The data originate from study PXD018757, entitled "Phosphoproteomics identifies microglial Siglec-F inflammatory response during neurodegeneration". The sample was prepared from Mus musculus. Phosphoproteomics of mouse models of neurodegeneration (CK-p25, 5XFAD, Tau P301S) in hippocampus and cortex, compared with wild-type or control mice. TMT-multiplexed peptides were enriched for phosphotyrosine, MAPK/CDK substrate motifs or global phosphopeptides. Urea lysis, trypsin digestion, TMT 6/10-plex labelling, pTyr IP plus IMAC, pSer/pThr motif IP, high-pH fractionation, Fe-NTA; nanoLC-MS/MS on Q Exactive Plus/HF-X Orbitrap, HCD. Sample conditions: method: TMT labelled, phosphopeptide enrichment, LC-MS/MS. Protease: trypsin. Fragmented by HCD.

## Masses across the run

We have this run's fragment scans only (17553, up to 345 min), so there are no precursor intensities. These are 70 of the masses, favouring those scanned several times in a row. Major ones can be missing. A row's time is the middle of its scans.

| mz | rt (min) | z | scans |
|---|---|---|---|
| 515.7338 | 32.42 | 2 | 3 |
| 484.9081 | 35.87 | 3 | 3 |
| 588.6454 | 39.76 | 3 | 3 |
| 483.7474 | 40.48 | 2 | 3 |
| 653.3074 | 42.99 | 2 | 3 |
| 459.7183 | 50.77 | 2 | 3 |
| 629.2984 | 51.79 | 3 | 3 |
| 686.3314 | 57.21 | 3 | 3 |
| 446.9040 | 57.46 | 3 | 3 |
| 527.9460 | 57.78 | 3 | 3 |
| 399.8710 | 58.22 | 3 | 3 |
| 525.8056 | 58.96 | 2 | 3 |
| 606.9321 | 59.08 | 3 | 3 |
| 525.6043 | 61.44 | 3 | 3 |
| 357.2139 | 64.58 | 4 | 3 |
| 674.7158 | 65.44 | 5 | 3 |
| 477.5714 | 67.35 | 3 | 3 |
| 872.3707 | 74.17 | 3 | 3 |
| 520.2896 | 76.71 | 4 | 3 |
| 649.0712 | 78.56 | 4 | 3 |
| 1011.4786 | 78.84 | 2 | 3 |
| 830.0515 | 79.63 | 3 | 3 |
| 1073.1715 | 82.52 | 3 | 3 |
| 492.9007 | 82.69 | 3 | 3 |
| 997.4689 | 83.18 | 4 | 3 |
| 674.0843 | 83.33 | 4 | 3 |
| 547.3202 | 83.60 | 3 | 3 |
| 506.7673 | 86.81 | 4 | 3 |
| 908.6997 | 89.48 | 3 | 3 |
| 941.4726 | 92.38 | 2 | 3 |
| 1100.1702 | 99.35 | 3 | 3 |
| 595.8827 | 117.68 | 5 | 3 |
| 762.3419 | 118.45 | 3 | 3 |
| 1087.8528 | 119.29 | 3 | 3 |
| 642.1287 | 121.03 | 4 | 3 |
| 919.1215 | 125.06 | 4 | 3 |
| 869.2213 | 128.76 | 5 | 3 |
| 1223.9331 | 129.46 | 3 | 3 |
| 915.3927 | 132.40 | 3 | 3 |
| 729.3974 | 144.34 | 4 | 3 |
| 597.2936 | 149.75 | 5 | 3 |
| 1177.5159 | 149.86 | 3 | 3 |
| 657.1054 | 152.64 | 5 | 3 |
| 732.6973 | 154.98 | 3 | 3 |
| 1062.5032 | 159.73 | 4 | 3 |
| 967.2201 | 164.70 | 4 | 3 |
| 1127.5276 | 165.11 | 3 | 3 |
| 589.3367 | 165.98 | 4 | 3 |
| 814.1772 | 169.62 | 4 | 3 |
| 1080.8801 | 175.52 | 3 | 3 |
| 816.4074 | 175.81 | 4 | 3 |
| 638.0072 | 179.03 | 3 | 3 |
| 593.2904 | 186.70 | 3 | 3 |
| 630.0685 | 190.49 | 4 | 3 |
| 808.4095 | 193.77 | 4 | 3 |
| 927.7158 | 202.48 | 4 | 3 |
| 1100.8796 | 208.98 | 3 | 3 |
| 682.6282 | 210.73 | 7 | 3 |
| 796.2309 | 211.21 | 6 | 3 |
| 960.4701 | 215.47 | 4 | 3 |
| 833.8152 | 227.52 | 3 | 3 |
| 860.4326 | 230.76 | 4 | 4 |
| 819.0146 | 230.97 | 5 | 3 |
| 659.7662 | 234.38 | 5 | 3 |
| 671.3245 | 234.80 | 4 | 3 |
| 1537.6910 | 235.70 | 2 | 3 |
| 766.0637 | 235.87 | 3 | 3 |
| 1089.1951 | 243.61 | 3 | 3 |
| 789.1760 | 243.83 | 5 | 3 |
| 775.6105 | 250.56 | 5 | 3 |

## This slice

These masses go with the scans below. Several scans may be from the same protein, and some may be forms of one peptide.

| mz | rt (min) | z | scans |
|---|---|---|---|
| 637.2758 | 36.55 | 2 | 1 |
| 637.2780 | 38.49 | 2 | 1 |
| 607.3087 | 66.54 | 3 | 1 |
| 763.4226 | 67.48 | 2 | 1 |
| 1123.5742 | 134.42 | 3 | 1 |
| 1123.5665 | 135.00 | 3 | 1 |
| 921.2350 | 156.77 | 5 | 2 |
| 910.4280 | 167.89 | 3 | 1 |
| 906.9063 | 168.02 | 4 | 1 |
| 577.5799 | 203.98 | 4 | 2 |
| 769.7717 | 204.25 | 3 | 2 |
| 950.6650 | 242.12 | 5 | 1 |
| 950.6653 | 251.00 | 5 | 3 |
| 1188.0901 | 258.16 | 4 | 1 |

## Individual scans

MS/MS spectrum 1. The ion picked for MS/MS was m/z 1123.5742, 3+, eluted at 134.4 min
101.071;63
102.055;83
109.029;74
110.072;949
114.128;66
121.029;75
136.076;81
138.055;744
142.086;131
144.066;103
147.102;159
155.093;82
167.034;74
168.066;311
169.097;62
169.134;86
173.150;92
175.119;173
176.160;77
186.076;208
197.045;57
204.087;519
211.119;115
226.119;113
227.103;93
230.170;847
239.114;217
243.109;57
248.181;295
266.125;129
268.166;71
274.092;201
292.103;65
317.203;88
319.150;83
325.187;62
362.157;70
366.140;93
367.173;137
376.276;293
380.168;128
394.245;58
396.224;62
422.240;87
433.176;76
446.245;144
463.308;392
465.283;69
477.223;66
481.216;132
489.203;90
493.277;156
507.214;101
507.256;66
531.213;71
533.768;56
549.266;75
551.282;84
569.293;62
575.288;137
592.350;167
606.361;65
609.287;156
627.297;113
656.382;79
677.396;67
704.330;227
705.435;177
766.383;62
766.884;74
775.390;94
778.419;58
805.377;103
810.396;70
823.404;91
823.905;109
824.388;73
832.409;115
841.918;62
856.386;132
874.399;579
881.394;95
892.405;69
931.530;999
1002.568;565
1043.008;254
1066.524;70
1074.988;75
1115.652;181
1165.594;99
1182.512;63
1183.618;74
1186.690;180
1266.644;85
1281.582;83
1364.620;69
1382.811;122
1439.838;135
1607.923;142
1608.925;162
Sequences that fit:
1. [TMT6plex]-SEEETS[Phospho]PLVTHQNPAGPVAIAPELESK[TMT6plex], probability 98%
Ion assignments: {"101.07": "Imm-Q", "102.06": "Imm-E", "110.07": "Imm-H", "169.10": "PA internal", "211.12": "TH-CO internal", "226.12": "PAG internal", "227.10": "PE internal", "230.17": "tag ion", "239.11": "TH internal", "243.11": "QN internal", "266.13": "HQ internal", "268.17": "PVA internal", "317.20": "b1+", "325.19": "AGPV internal", "367.17": "THQ internal", "376.28": "y1+", "380.17": "HQN internal", "422.24": "PAGPV internal", "446.25": "b2+", "463.31": "y2+", "477.22": "HQNP internal", "481.22": "THQN internal", "493.28": "y7-NH3++", "575.29": "b3+", "592.35": "y3+", "704.33": "b4+", "705.44": "y4+", "775.39": "b12-H3PO4++", "805.38": "b5+", "832.41": "b13-H3PO4++", "874.40": "b6-H3PO4+", "881.39": "b13++", "931.53": "y6+", "1002.57": "y7+", "1115.65": "y8+", "1182.51": "b8+", "1186.69": "y9+", "1281.58": "b9+", "1364.62": "b10-H2O+", "1382.81": "y11+", "1439.84": "y12+", "1607.92": "y14+", "1608.93": "y14+ 13C"}

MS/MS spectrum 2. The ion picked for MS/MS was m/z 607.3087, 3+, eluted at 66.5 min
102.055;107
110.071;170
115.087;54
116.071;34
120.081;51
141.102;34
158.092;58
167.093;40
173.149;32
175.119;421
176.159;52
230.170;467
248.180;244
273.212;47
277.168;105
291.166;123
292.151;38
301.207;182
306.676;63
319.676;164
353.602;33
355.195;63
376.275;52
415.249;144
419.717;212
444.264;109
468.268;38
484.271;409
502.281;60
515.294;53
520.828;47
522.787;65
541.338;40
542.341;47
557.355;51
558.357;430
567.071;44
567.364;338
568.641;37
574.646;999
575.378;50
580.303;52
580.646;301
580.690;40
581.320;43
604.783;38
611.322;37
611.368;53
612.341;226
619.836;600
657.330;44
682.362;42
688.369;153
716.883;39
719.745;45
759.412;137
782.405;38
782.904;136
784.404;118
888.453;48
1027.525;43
Sequences that fit:
1. [TMT6plex]-ANS[Phospho]PPREFPPATAR, probability 99%
Ion assignments: {"102.06": "Imm-E", "120.08": "Imm-F", "158.09": "y1-NH3+", "175.12": "y1+", "230.17": "tag ion", "273.21": "a1+", "301.21": "b1+", "306.68": "y6++", "415.25": "b2+", "484.27": "b3-H3PO4+", "515.29": "y5+", "522.79": "y9++", "574.65": "precursor-H3PO4+++", "581.32": "b4-H3PO4+", "604.78": "b8++", "611.32": "y11-NH3++", "612.34": "y6+", "619.84": "y11++", "688.37": "b11-H3PO4++", "759.41": "y7+", "888.45": "y8+", "1027.53": "y9-NH3+"}

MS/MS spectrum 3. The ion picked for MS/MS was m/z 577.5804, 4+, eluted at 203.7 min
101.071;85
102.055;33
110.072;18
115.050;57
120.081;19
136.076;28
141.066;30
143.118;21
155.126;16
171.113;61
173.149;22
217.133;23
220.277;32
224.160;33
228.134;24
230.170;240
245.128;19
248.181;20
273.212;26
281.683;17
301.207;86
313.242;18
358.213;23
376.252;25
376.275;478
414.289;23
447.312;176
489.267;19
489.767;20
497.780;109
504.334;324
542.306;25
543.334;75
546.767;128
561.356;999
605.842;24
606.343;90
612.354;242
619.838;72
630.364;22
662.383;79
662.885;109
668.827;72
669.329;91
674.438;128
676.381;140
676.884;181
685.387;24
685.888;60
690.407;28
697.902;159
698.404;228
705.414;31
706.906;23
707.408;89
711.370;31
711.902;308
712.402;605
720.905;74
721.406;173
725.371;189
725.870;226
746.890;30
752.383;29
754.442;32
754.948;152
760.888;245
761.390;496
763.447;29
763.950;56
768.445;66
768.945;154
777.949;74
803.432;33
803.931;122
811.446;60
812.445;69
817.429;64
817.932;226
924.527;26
Sequences that fit:
1. [TMT6plex]-ALES[Phospho]PERPFLAILGGAK[TMT6plex], probability 99%
Ion assignments: {"102.06": "Imm-E", "115.05": "GG internal", "120.08": "Imm-F", "143.12": "LG-CO internal", "171.11": "LG internal", "217.13": "PF-CO internal", "224.16": "y2++", "228.13": "LGG internal", "230.17": "tag ion", "245.13": "PF internal", "273.21": "a1+", "301.21": "b1+", "358.21": "PFL internal", "376.28": "y1+", "414.29": "b2+", "447.31": "y2+", "497.78": "b7-H3PO4++", "504.33": "y3+", "543.33": "b3+", "546.77": "b7++", "561.36": "y4+", "612.35": "b4-H3PO4+", "619.84": "b9-H3PO4++", "668.83": "b9++", "669.33": "b9++ 13C", "674.44": "y5+", "676.38": "b10-H3PO4++", "676.88": "b10-H3PO4++ 13C", "711.90": "b11-H3PO4++", "725.37": "b10++", "725.87": "b10++ 13C", "760.89": "b11++", "768.45": "b12-H3PO4++", "817.43": "b12++"}

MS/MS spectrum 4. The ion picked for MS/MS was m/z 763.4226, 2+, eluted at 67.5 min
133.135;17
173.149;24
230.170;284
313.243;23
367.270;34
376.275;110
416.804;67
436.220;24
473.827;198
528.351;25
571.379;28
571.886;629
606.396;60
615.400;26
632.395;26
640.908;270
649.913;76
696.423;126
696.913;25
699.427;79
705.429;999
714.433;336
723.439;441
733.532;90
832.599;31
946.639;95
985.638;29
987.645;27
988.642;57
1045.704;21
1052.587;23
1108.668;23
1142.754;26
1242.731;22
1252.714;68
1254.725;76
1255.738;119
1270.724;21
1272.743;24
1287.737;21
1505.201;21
Sequences that fit:
1. [Acetyl]-SSS[Phospho]PVNVK[TMT6plex]K[TMT6plex], probability 90%
2. [Acetyl]-SS[Phospho]SPVNVK[TMT6plex]K[TMT6plex], probability 10%
The peaks do not settle the modification site.
Ion assignments, assuming the first: {"230.17": "tag ion", "376.28": "y1+", "473.83": "y4++", "571.38": "NVK[TMT6plex] internal", "571.89": "y6++", "606.40": "y7-H3PO4++", "649.91": "y8-H3PO4++", "714.43": "precursor-H3PO4++", "733.53": "y2+", "832.60": "y3+", "946.64": "y4+", "1045.70": "y5+", "1052.59": "b8-H3PO4+", "1142.75": "y6+"}

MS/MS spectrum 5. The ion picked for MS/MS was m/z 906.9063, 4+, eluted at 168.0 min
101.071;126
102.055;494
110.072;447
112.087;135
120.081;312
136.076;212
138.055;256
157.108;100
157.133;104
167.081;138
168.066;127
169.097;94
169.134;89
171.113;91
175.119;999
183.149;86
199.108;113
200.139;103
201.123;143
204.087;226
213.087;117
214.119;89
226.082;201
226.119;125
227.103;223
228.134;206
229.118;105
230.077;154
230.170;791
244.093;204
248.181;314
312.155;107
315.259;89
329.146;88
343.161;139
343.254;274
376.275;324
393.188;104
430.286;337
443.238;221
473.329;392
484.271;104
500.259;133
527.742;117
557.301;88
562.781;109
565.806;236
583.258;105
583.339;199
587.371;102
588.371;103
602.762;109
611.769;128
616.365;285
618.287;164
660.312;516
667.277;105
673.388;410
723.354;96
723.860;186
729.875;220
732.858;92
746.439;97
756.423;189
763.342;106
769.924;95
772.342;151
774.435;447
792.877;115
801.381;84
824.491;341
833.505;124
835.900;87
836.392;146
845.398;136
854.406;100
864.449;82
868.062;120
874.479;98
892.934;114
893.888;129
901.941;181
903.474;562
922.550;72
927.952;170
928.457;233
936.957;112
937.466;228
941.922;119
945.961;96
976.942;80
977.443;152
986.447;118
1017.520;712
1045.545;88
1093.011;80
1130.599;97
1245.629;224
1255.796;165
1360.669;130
Sequences that fit:
1. [TMT6plex]-LSWGTENLDNVALSSS[Phospho]PIHSGRS[Phospho]S[Phospho]PC[Carbamidomethyl]LDR, probability 35%
2. [TMT6plex]-LSWGTENLDNVALSSS[Phospho]PIHS[Phospho]GRSS[Phospho]PC[Carbamidomethyl]LDR, probability 25%
3. [TMT6plex]-LSWGTENLDNVALS[Phospho]SSPIHSGRS[Phospho]S[Phospho]PC[Carbamidomethyl]LDR, probability 5%
4. [TMT6plex]-LSWGTENLDNVALSS[Phospho]SPIHSGRS[Phospho]S[Phospho]PC[Carbamidomethyl]LDR, probability 5%
5. another sequence or form, probability 30%
The peaks do not settle the modification site.
Ion assignments, assuming the first: {"102.06": "Imm-E", "110.07": "Imm-H", "112.09": "Imm-R-NH3", "157.11": "y1-H2O+", "175.12": "y1+", "230.17": "tag ion", "315.26": "a1+", "329.15": "DNV internal", "343.16": "NLD internal", "343.25": "b1+", "430.29": "b2+", "588.37": "a3+", "616.37": "b3+", "660.31": "y5+", "667.28": "y11-H3PO4++", "673.39": "b4+", "746.44": "a5+", "756.42": "b5-H2O+", "772.34": "y13-H3PO4++", "774.44": "b5+", "903.47": "b6+", "1017.52": "b7+", "1130.60": "b8+", "1245.63": "b9+"}

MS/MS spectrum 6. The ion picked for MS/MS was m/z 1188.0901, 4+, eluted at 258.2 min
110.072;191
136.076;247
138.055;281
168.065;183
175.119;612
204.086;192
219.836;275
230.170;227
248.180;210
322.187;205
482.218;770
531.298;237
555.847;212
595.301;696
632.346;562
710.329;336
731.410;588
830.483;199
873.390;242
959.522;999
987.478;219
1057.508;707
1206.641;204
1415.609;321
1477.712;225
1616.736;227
Sequences that fit:
1. [TMT6plex]-VSDTVVEPYNATLSVHQLVENTDETYSIDNEALYDIC[Carbamidomethyl]FR, probability 90%
Ion assignments: {"110.07": "Imm-H", "136.08": "Imm-Y", "175.12": "y1+", "230.17": "tag ion", "322.19": "y2+", "482.22": "y3+", "531.30": "b3+", "595.30": "y4+", "632.35": "b4+", "710.33": "y5+", "731.41": "b5+", "830.48": "b6+", "873.39": "y6+", "959.52": "b7+", "1057.51": "y8+", "1415.61": "y11+", "1477.71": "b25-NH3++"}

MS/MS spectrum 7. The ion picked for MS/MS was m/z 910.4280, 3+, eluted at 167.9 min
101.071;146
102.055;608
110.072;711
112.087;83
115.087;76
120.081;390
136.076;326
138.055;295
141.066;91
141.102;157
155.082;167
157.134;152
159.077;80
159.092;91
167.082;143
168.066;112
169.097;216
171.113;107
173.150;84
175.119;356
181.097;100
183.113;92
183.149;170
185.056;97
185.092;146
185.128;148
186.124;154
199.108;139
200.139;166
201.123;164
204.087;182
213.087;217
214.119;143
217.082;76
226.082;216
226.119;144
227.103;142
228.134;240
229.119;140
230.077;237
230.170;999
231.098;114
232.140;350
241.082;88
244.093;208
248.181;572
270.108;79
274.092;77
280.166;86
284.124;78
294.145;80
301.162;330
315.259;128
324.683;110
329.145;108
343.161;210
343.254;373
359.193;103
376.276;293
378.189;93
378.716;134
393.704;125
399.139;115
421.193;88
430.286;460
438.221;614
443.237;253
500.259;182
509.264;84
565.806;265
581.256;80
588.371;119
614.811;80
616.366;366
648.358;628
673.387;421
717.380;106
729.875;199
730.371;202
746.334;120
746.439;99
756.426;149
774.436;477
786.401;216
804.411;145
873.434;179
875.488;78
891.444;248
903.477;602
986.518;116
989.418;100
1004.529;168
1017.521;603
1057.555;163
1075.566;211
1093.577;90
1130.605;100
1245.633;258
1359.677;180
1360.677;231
Sequences that fit:
1. [TMT6plex]-LSWGTENLDNVALSSS[Phospho]PIHS[Phospho]GR, probability 80%
2. [TMT6plex]-LSWGTENLDNVALSS[Phospho]SPIHS[Phospho]GR, probability 10%
3. [TMT6plex]-LSWGTENLDNVALS[Phospho]SSPIHS[Phospho]GR, probability 10%
The peaks do not settle the modification site.
Ion assignments, assuming the first: {"102.06": "Imm-E", "110.07": "Imm-H", "112.09": "Imm-R-NH3", "159.09": "Imm-W", "175.12": "y1+", "230.17": "tag ion", "232.14": "y2+", "301.16": "y3-H3PO4+", "315.26": "a1+", "324.68": "y6-H3PO4++", "329.15": "DNV internal", "343.16": "NLD internal", "343.25": "b1+", "359.19": "ALSS internal", "399.14": "y3+", "430.29": "b2+", "438.22": "y4-H3PO4+", "588.37": "a3+", "616.37": "b3+", "648.36": "y6-H3PO4+", "673.39": "b4+", "746.33": "y6+", "746.44": "a5+", "756.43": "b5-H2O+", "774.44": "b5+", "875.49": "a6+", "903.48": "b6+", "989.42": "y9-H3PO4+", "1017.52": "b7+", "1130.61": "b8+", "1245.63": "b9+", "1359.68": "b10+", "1360.68": "b10+ 13C"}

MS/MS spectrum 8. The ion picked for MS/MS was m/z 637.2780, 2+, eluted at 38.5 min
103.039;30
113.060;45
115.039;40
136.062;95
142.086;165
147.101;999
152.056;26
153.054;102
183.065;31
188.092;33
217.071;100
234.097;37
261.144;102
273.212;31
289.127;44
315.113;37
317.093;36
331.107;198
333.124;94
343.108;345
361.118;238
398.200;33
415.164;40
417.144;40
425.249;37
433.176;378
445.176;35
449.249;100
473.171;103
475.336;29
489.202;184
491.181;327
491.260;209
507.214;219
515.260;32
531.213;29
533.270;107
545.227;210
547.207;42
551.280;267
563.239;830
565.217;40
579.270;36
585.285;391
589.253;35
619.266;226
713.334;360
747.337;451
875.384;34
Sequences that fit:
1. [Acetyl]-M[Oxidation]EGLLT[Phospho]RC[Carbamidomethyl]R, probability 90%
Ion assignments: {"489.20": "b4+", "491.26": "y3+"}

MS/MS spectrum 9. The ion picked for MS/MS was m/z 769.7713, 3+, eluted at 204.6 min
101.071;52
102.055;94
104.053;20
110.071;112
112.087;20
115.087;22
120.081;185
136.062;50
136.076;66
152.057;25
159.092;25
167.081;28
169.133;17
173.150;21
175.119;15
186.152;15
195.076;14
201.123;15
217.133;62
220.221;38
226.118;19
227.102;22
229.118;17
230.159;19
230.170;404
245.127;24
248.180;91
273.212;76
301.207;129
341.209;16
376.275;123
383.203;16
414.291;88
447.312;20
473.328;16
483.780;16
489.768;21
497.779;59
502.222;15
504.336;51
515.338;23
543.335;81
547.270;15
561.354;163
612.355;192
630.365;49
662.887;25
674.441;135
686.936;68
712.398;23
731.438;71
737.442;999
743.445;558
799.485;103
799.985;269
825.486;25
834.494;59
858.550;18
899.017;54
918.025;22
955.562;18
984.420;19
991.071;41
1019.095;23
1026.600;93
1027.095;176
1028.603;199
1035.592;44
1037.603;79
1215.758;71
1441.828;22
The same neutral mass as scan 3, at another charge. Recurring here: that scan's b1+, b2+, b3+, y1+, y2+, y3+, y4+ and y5+.
Sequences that fit:
1. [TMT6plex]-ALES[Phospho]PERPFLAILGGAK[TMT6plex], probability 99%
Ion assignments: {"102.06": "Imm-E", "112.09": "Imm-R-NH3", "120.08": "Imm-F", "230.17": "tag ion", "273.21": "a1+", "301.21": "b1+", "376.28": "y1+", "383.20": "PER internal", "414.29": "b2+", "447.31": "y2+", "497.78": "b7-H3PO4++", "504.34": "y3+", "515.34": "a3+", "543.34": "b3+", "561.35": "y4+", "612.36": "b4-H3PO4+", "674.44": "y5+", "799.49": "y13++", "1215.76": "y10+"}

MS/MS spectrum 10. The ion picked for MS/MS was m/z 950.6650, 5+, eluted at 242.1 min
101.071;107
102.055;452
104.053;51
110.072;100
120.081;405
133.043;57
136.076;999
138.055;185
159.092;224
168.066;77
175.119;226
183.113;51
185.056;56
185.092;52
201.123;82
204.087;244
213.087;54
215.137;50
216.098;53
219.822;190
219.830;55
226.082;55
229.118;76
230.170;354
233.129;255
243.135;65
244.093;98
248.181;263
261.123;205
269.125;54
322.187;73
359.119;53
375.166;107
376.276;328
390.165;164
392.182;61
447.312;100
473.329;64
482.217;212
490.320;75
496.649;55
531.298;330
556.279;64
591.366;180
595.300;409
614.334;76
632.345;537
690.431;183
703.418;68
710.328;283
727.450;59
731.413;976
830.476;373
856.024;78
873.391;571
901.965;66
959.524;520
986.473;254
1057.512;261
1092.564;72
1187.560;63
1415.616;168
Same neutral mass as scan 6, in a different charge state, but 16 min earlier. Shared peaks include scan 6's y1+, y2+, y3+, y4+, y5+, y6+, y8+ and y11+.
Sequences that fit:
1. [TMT6plex]-VSDTVVEPYNATLSVHQLVENTDETYSIDNEALYDIC[Carbamidomethyl]FR, probability 90%
Ion assignments: {"101.07": "Imm-Q", "102.06": "Imm-E", "110.07": "Imm-H", "120.08": "Imm-F", "133.04": "Imm-C(cam)", "136.08": "Imm-Y", "175.12": "y1+", "183.11": "TV-H2O internal", "201.12": "TV internal", "215.14": "TL internal", "216.10": "NT internal", "226.08": "EN-H2O internal", "229.12": "VE internal", "230.17": "tag ion", "233.13": "PY-CO internal", "244.09": "EN internal", "261.12": "PY internal", "322.19": "y2+", "359.12": "DNE internal", "375.17": "PYN internal", "390.17": "EPY internal", "392.18": "LYD internal", "482.22": "y3+", "531.30": "b3+", "595.30": "y4+", "614.33": "b4-H2O+", "632.35": "b4+", "703.42": "a5+", "710.33": "y5+", "731.41": "b5+", "830.48": "b6+", "873.39": "y6+", "959.52": "b7+", "986.47": "y7+", "1057.51": "y8+", "1415.62": "y11+"}

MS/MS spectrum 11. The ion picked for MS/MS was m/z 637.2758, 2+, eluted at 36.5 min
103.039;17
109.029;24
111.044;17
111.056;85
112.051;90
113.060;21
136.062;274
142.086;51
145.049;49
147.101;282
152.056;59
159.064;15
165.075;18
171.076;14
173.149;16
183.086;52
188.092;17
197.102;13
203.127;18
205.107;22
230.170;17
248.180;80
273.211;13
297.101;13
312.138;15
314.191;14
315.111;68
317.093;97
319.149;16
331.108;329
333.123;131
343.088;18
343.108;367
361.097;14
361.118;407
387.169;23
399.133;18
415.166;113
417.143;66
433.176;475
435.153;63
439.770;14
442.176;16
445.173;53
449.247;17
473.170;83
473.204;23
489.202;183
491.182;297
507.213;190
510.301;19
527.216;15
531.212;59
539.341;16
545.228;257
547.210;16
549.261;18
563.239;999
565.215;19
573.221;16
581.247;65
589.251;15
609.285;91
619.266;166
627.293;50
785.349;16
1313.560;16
Sequences that fit:
1. [Acetyl]-M[Oxidation]EGLLT[Phospho]RC[Carbamidomethyl]R, probability 60%
2. another sequence or form, probability 40%
Ion assignments: {"489.20": "b4+", "785.35": "y5+"}

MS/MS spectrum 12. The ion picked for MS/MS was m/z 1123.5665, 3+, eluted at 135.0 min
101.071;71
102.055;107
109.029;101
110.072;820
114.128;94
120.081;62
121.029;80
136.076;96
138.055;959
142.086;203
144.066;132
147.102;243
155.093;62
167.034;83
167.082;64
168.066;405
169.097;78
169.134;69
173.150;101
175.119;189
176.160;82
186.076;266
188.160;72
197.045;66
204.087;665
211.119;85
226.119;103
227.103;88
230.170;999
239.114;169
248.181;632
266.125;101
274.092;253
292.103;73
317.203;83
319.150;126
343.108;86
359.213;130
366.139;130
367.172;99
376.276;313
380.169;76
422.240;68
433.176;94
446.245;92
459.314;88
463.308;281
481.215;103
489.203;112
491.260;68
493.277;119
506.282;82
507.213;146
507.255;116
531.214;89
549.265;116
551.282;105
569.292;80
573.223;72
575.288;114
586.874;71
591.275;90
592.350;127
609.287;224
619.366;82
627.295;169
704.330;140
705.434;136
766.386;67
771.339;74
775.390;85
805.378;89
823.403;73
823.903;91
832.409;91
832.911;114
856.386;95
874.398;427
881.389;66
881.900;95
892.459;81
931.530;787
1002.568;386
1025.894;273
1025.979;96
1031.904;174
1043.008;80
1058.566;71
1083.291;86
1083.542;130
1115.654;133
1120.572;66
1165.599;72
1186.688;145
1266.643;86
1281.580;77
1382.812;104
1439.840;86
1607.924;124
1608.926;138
Same precursor as scan 1. Recurring here: that scan's y4+, y6+, y7+, y8+, y9+, y11+, y12+ and y14+.
Sequences that fit:
1. [TMT6plex]-SEEETS[Phospho]PLVTHQNPAGPVAIAPELESK[TMT6plex], probability 90%
Ion assignments: {"101.07": "Imm-Q", "102.06": "Imm-E", "110.07": "Imm-H", "226.12": "PAG internal", "230.17": "tag ion", "317.20": "b1+", "367.17": "THQ internal", "376.28": "y1+", "380.17": "HQN internal", "422.24": "PAGPV internal", "446.25": "b2+", "463.31": "y2+", "481.22": "THQN internal", "493.28": "y7-NH3++", "575.29": "b3+", "592.35": "y3+", "704.33": "b4+", "705.43": "y4+", "775.39": "b12-H3PO4++", "805.38": "b5+", "832.41": "b13-H3PO4++", "832.91": "b13-H3PO4++ 13C", "874.40": "b6-H3PO4+", "931.53": "y6+", "1002.57": "y7+", "1115.65": "y8+", "1186.69": "y9+", "1281.58": "b9+", "1382.81": "y11+", "1439.84": "y12+", "1607.92": "y14+", "1608.93": "y14+ 13C"}

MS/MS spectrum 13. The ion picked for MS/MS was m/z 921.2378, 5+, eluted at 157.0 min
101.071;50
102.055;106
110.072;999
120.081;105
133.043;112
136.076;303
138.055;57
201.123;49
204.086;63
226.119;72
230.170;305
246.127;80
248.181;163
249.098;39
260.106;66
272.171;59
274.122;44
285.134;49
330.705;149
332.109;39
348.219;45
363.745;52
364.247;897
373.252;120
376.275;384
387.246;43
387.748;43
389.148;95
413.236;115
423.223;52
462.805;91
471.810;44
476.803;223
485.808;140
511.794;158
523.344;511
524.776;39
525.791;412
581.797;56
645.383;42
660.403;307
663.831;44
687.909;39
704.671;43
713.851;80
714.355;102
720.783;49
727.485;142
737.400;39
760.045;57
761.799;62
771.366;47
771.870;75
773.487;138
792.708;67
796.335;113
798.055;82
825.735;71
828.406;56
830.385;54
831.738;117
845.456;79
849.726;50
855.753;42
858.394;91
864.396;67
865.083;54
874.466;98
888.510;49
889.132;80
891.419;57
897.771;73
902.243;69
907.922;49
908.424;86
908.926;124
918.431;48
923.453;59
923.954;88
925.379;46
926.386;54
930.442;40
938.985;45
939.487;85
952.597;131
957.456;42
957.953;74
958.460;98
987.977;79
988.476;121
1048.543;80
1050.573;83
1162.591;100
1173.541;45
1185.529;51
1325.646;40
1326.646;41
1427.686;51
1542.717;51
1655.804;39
Sequences that fit:
1. [TMT6plex]-AK[TMT6plex]S[Phospho]PQPPVEEEDEHFDDTVVC[Carbamidomethyl]LDTYNC[Carbamidomethyl]DLHFK[TMT6plex], probability 99%
Ion assignments: {"101.07": "Imm-Q", "102.06": "Imm-E", "110.07": "Imm-H", "120.08": "Imm-F", "133.04": "Imm-C(cam)", "136.08": "Imm-Y", "201.12": "TV internal", "226.12": "PQ internal", "230.17": "tag ion", "246.13": "C[Carbamidomethyl]L-CO internal", "260.11": "VC[Carbamidomethyl] internal", "274.12": "C[Carbamidomethyl]L internal", "285.13": "HF internal", "330.71": "y3++", "332.11": "DDT internal", "364.25": "b3-H3PO4++", "376.28": "y1+", "387.25": "y4++", "387.75": "y4++ 13C", "389.15": "C[Carbamidomethyl]LD internal", "413.24": "b3++", "423.22": "PPVE internal", "476.80": "b5-H3PO4++", "523.34": "y2+", "524.78": "y6++", "525.79": "b5++", "581.80": "y7++", "660.40": "y3+", "687.91": "b9-H3PO4++", "704.67": "b14+++", "713.85": "y9++", "714.36": "y9++ 13C", "727.49": "b3-H3PO4+", "771.37": "y10++", "771.87": "y10++ 13C", "773.49": "y4+", "830.39": "b17+++", "874.47": "b12-H3PO4++", "888.51": "y5+", "907.92": "y12++", "908.42": "y12++ 13C", "908.93": "y12++ 13C2", "923.45": "b12++", "923.95": "b12++ 13C", "938.99": "b13-H3PO4++", "939.49": "b13-H3PO4++ 13C", "952.60": "b5-H3PO4+", "957.46": "y13++", "957.95": "y13++ 13C", "958.46": "y13++ 13C2", "987.98": "b13++", "988.48": "b13++ 13C", "1048.54": "y6+", "1050.57": "b5+", "1162.59": "y7+", "1185.53": "b26+++", "1325.65": "y8+", "1326.65": "y8+ 13C"}

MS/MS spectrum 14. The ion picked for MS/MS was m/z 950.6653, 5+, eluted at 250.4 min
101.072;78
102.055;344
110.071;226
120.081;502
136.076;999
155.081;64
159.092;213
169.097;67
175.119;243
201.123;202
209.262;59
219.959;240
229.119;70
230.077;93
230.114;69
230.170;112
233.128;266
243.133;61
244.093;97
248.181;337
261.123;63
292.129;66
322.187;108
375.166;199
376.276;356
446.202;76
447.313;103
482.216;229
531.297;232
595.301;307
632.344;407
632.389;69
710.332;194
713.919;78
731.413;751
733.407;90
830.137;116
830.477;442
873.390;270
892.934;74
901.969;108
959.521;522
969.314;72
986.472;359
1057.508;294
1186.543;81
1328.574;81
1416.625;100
The same precursor as scan 10, but 8 min later. The peaks in common include that scan's y1+, y2+, y3+, y4+, y5+, y6+, y7+ and y8+.
Sequences that fit:
1. [TMT6plex]-VSDTVVEPYNATLSVHQLVENTDETYSIDNEALYDIC[Carbamidomethyl]FR, probability 90%
Ion assignments: {"101.07": "Imm-Q", "102.06": "Imm-E", "110.07": "Imm-H", "120.08": "Imm-F", "136.08": "Imm-Y", "175.12": "y1+", "201.12": "TV internal", "229.12": "VE internal", "230.08": "DN internal", "230.17": "tag ion", "233.13": "PY-CO internal", "244.09": "EN internal", "261.12": "PY internal", "322.19": "y2+", "375.17": "PYN internal", "446.20": "PYNA internal", "482.22": "y3+", "531.30": "b3+", "595.30": "y4+", "632.34": "b4+", "710.33": "y5+", "731.41": "b5+", "830.48": "b6+", "873.39": "y6+", "959.52": "b7+", "986.47": "y7+", "1057.51": "y8+", "1186.54": "y9+"}

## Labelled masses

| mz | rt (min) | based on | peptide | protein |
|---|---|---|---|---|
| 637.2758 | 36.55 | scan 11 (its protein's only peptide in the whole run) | [Acetyl]-M[Oxidation]EGLLT[Phospho]RC[Carbamidomethyl]R (uncertain) | Pars2, if the peptide is right (rests on one peptide) |
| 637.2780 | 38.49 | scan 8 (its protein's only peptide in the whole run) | [Acetyl]-M[Oxidation]EGLLT[Phospho]RC[Carbamidomethyl]R | Pars2 (rests on one peptide) |
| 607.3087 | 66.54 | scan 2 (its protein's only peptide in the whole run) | [TMT6plex]-ANS[Phospho]PPREFPPATAR | Psmf1 (rests on one peptide) |
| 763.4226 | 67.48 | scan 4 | [Acetyl]-SSS[Phospho]PVNVK[TMT6plex]K[TMT6plex] (site uncertain) | Hnrnpu |
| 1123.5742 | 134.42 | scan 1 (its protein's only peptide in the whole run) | [TMT6plex]-SEEETS[Phospho]PLVTHQNPAGPVAIAPELESK[TMT6plex] | Slc1a4 (rests on one peptide) |
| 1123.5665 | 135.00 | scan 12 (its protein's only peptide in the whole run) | [TMT6plex]-SEEETS[Phospho]PLVTHQNPAGPVAIAPELESK[TMT6plex] | Slc1a4 (rests on one peptide) |
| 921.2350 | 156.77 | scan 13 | [TMT6plex]-AK[TMT6plex]S[Phospho]PQPPVEEEDEHFDDTVVC[Carbamidomethyl]LDTYNC[Carbamidomethyl]DLHFK[TMT6plex] | Hnrnpu |
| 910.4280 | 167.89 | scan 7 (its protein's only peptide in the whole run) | [TMT6plex]-LSWGTENLDNVALSSS[Phospho]PIHS[Phospho]GR (site uncertain) | Ank2 (rests on one peptide) |
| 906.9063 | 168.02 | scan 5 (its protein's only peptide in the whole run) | [TMT6plex]-LSWGTENLDNVALSSS[Phospho]PIHSGRS[Phospho]S[Phospho]PC[Carbamidomethyl]LDR (only a guess) | Ank2, if the peptide is right (rests on one peptide) |
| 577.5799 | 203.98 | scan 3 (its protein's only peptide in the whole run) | [TMT6plex]-ALES[Phospho]PERPFLAILGGAK[TMT6plex] | Pgk1 (rests on one peptide) |
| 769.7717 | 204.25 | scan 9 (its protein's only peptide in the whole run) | [TMT6plex]-ALES[Phospho]PERPFLAILGGAK[TMT6plex] | Pgk1 (rests on one peptide) |
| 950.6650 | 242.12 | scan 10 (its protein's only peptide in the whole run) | [TMT6plex]-VSDTVVEPYNATLSVHQLVENTDETYSIDNEALYDIC[Carbamidomethyl]FR | Tubb2a (rests on one peptide) |
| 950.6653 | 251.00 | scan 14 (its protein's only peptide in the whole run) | [TMT6plex]-VSDTVVEPYNATLSVHQLVENTDETYSIDNEALYDIC[Carbamidomethyl]FR | Tubb2a (rests on one peptide) |
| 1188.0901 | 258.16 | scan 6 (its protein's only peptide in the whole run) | [TMT6plex]-VSDTVVEPYNATLSVHQLVENTDETYSIDNEALYDIC[Carbamidomethyl]FR | Tubb2a (rests on one peptide) |

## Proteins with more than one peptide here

- Scans 4 and 13: 2 peptides of Heterogeneous nuclear ribonucleoprotein U (Hnrnpu, Q8VEK3). These scans cover residues 2-10 and 245-276 of its 800 residues.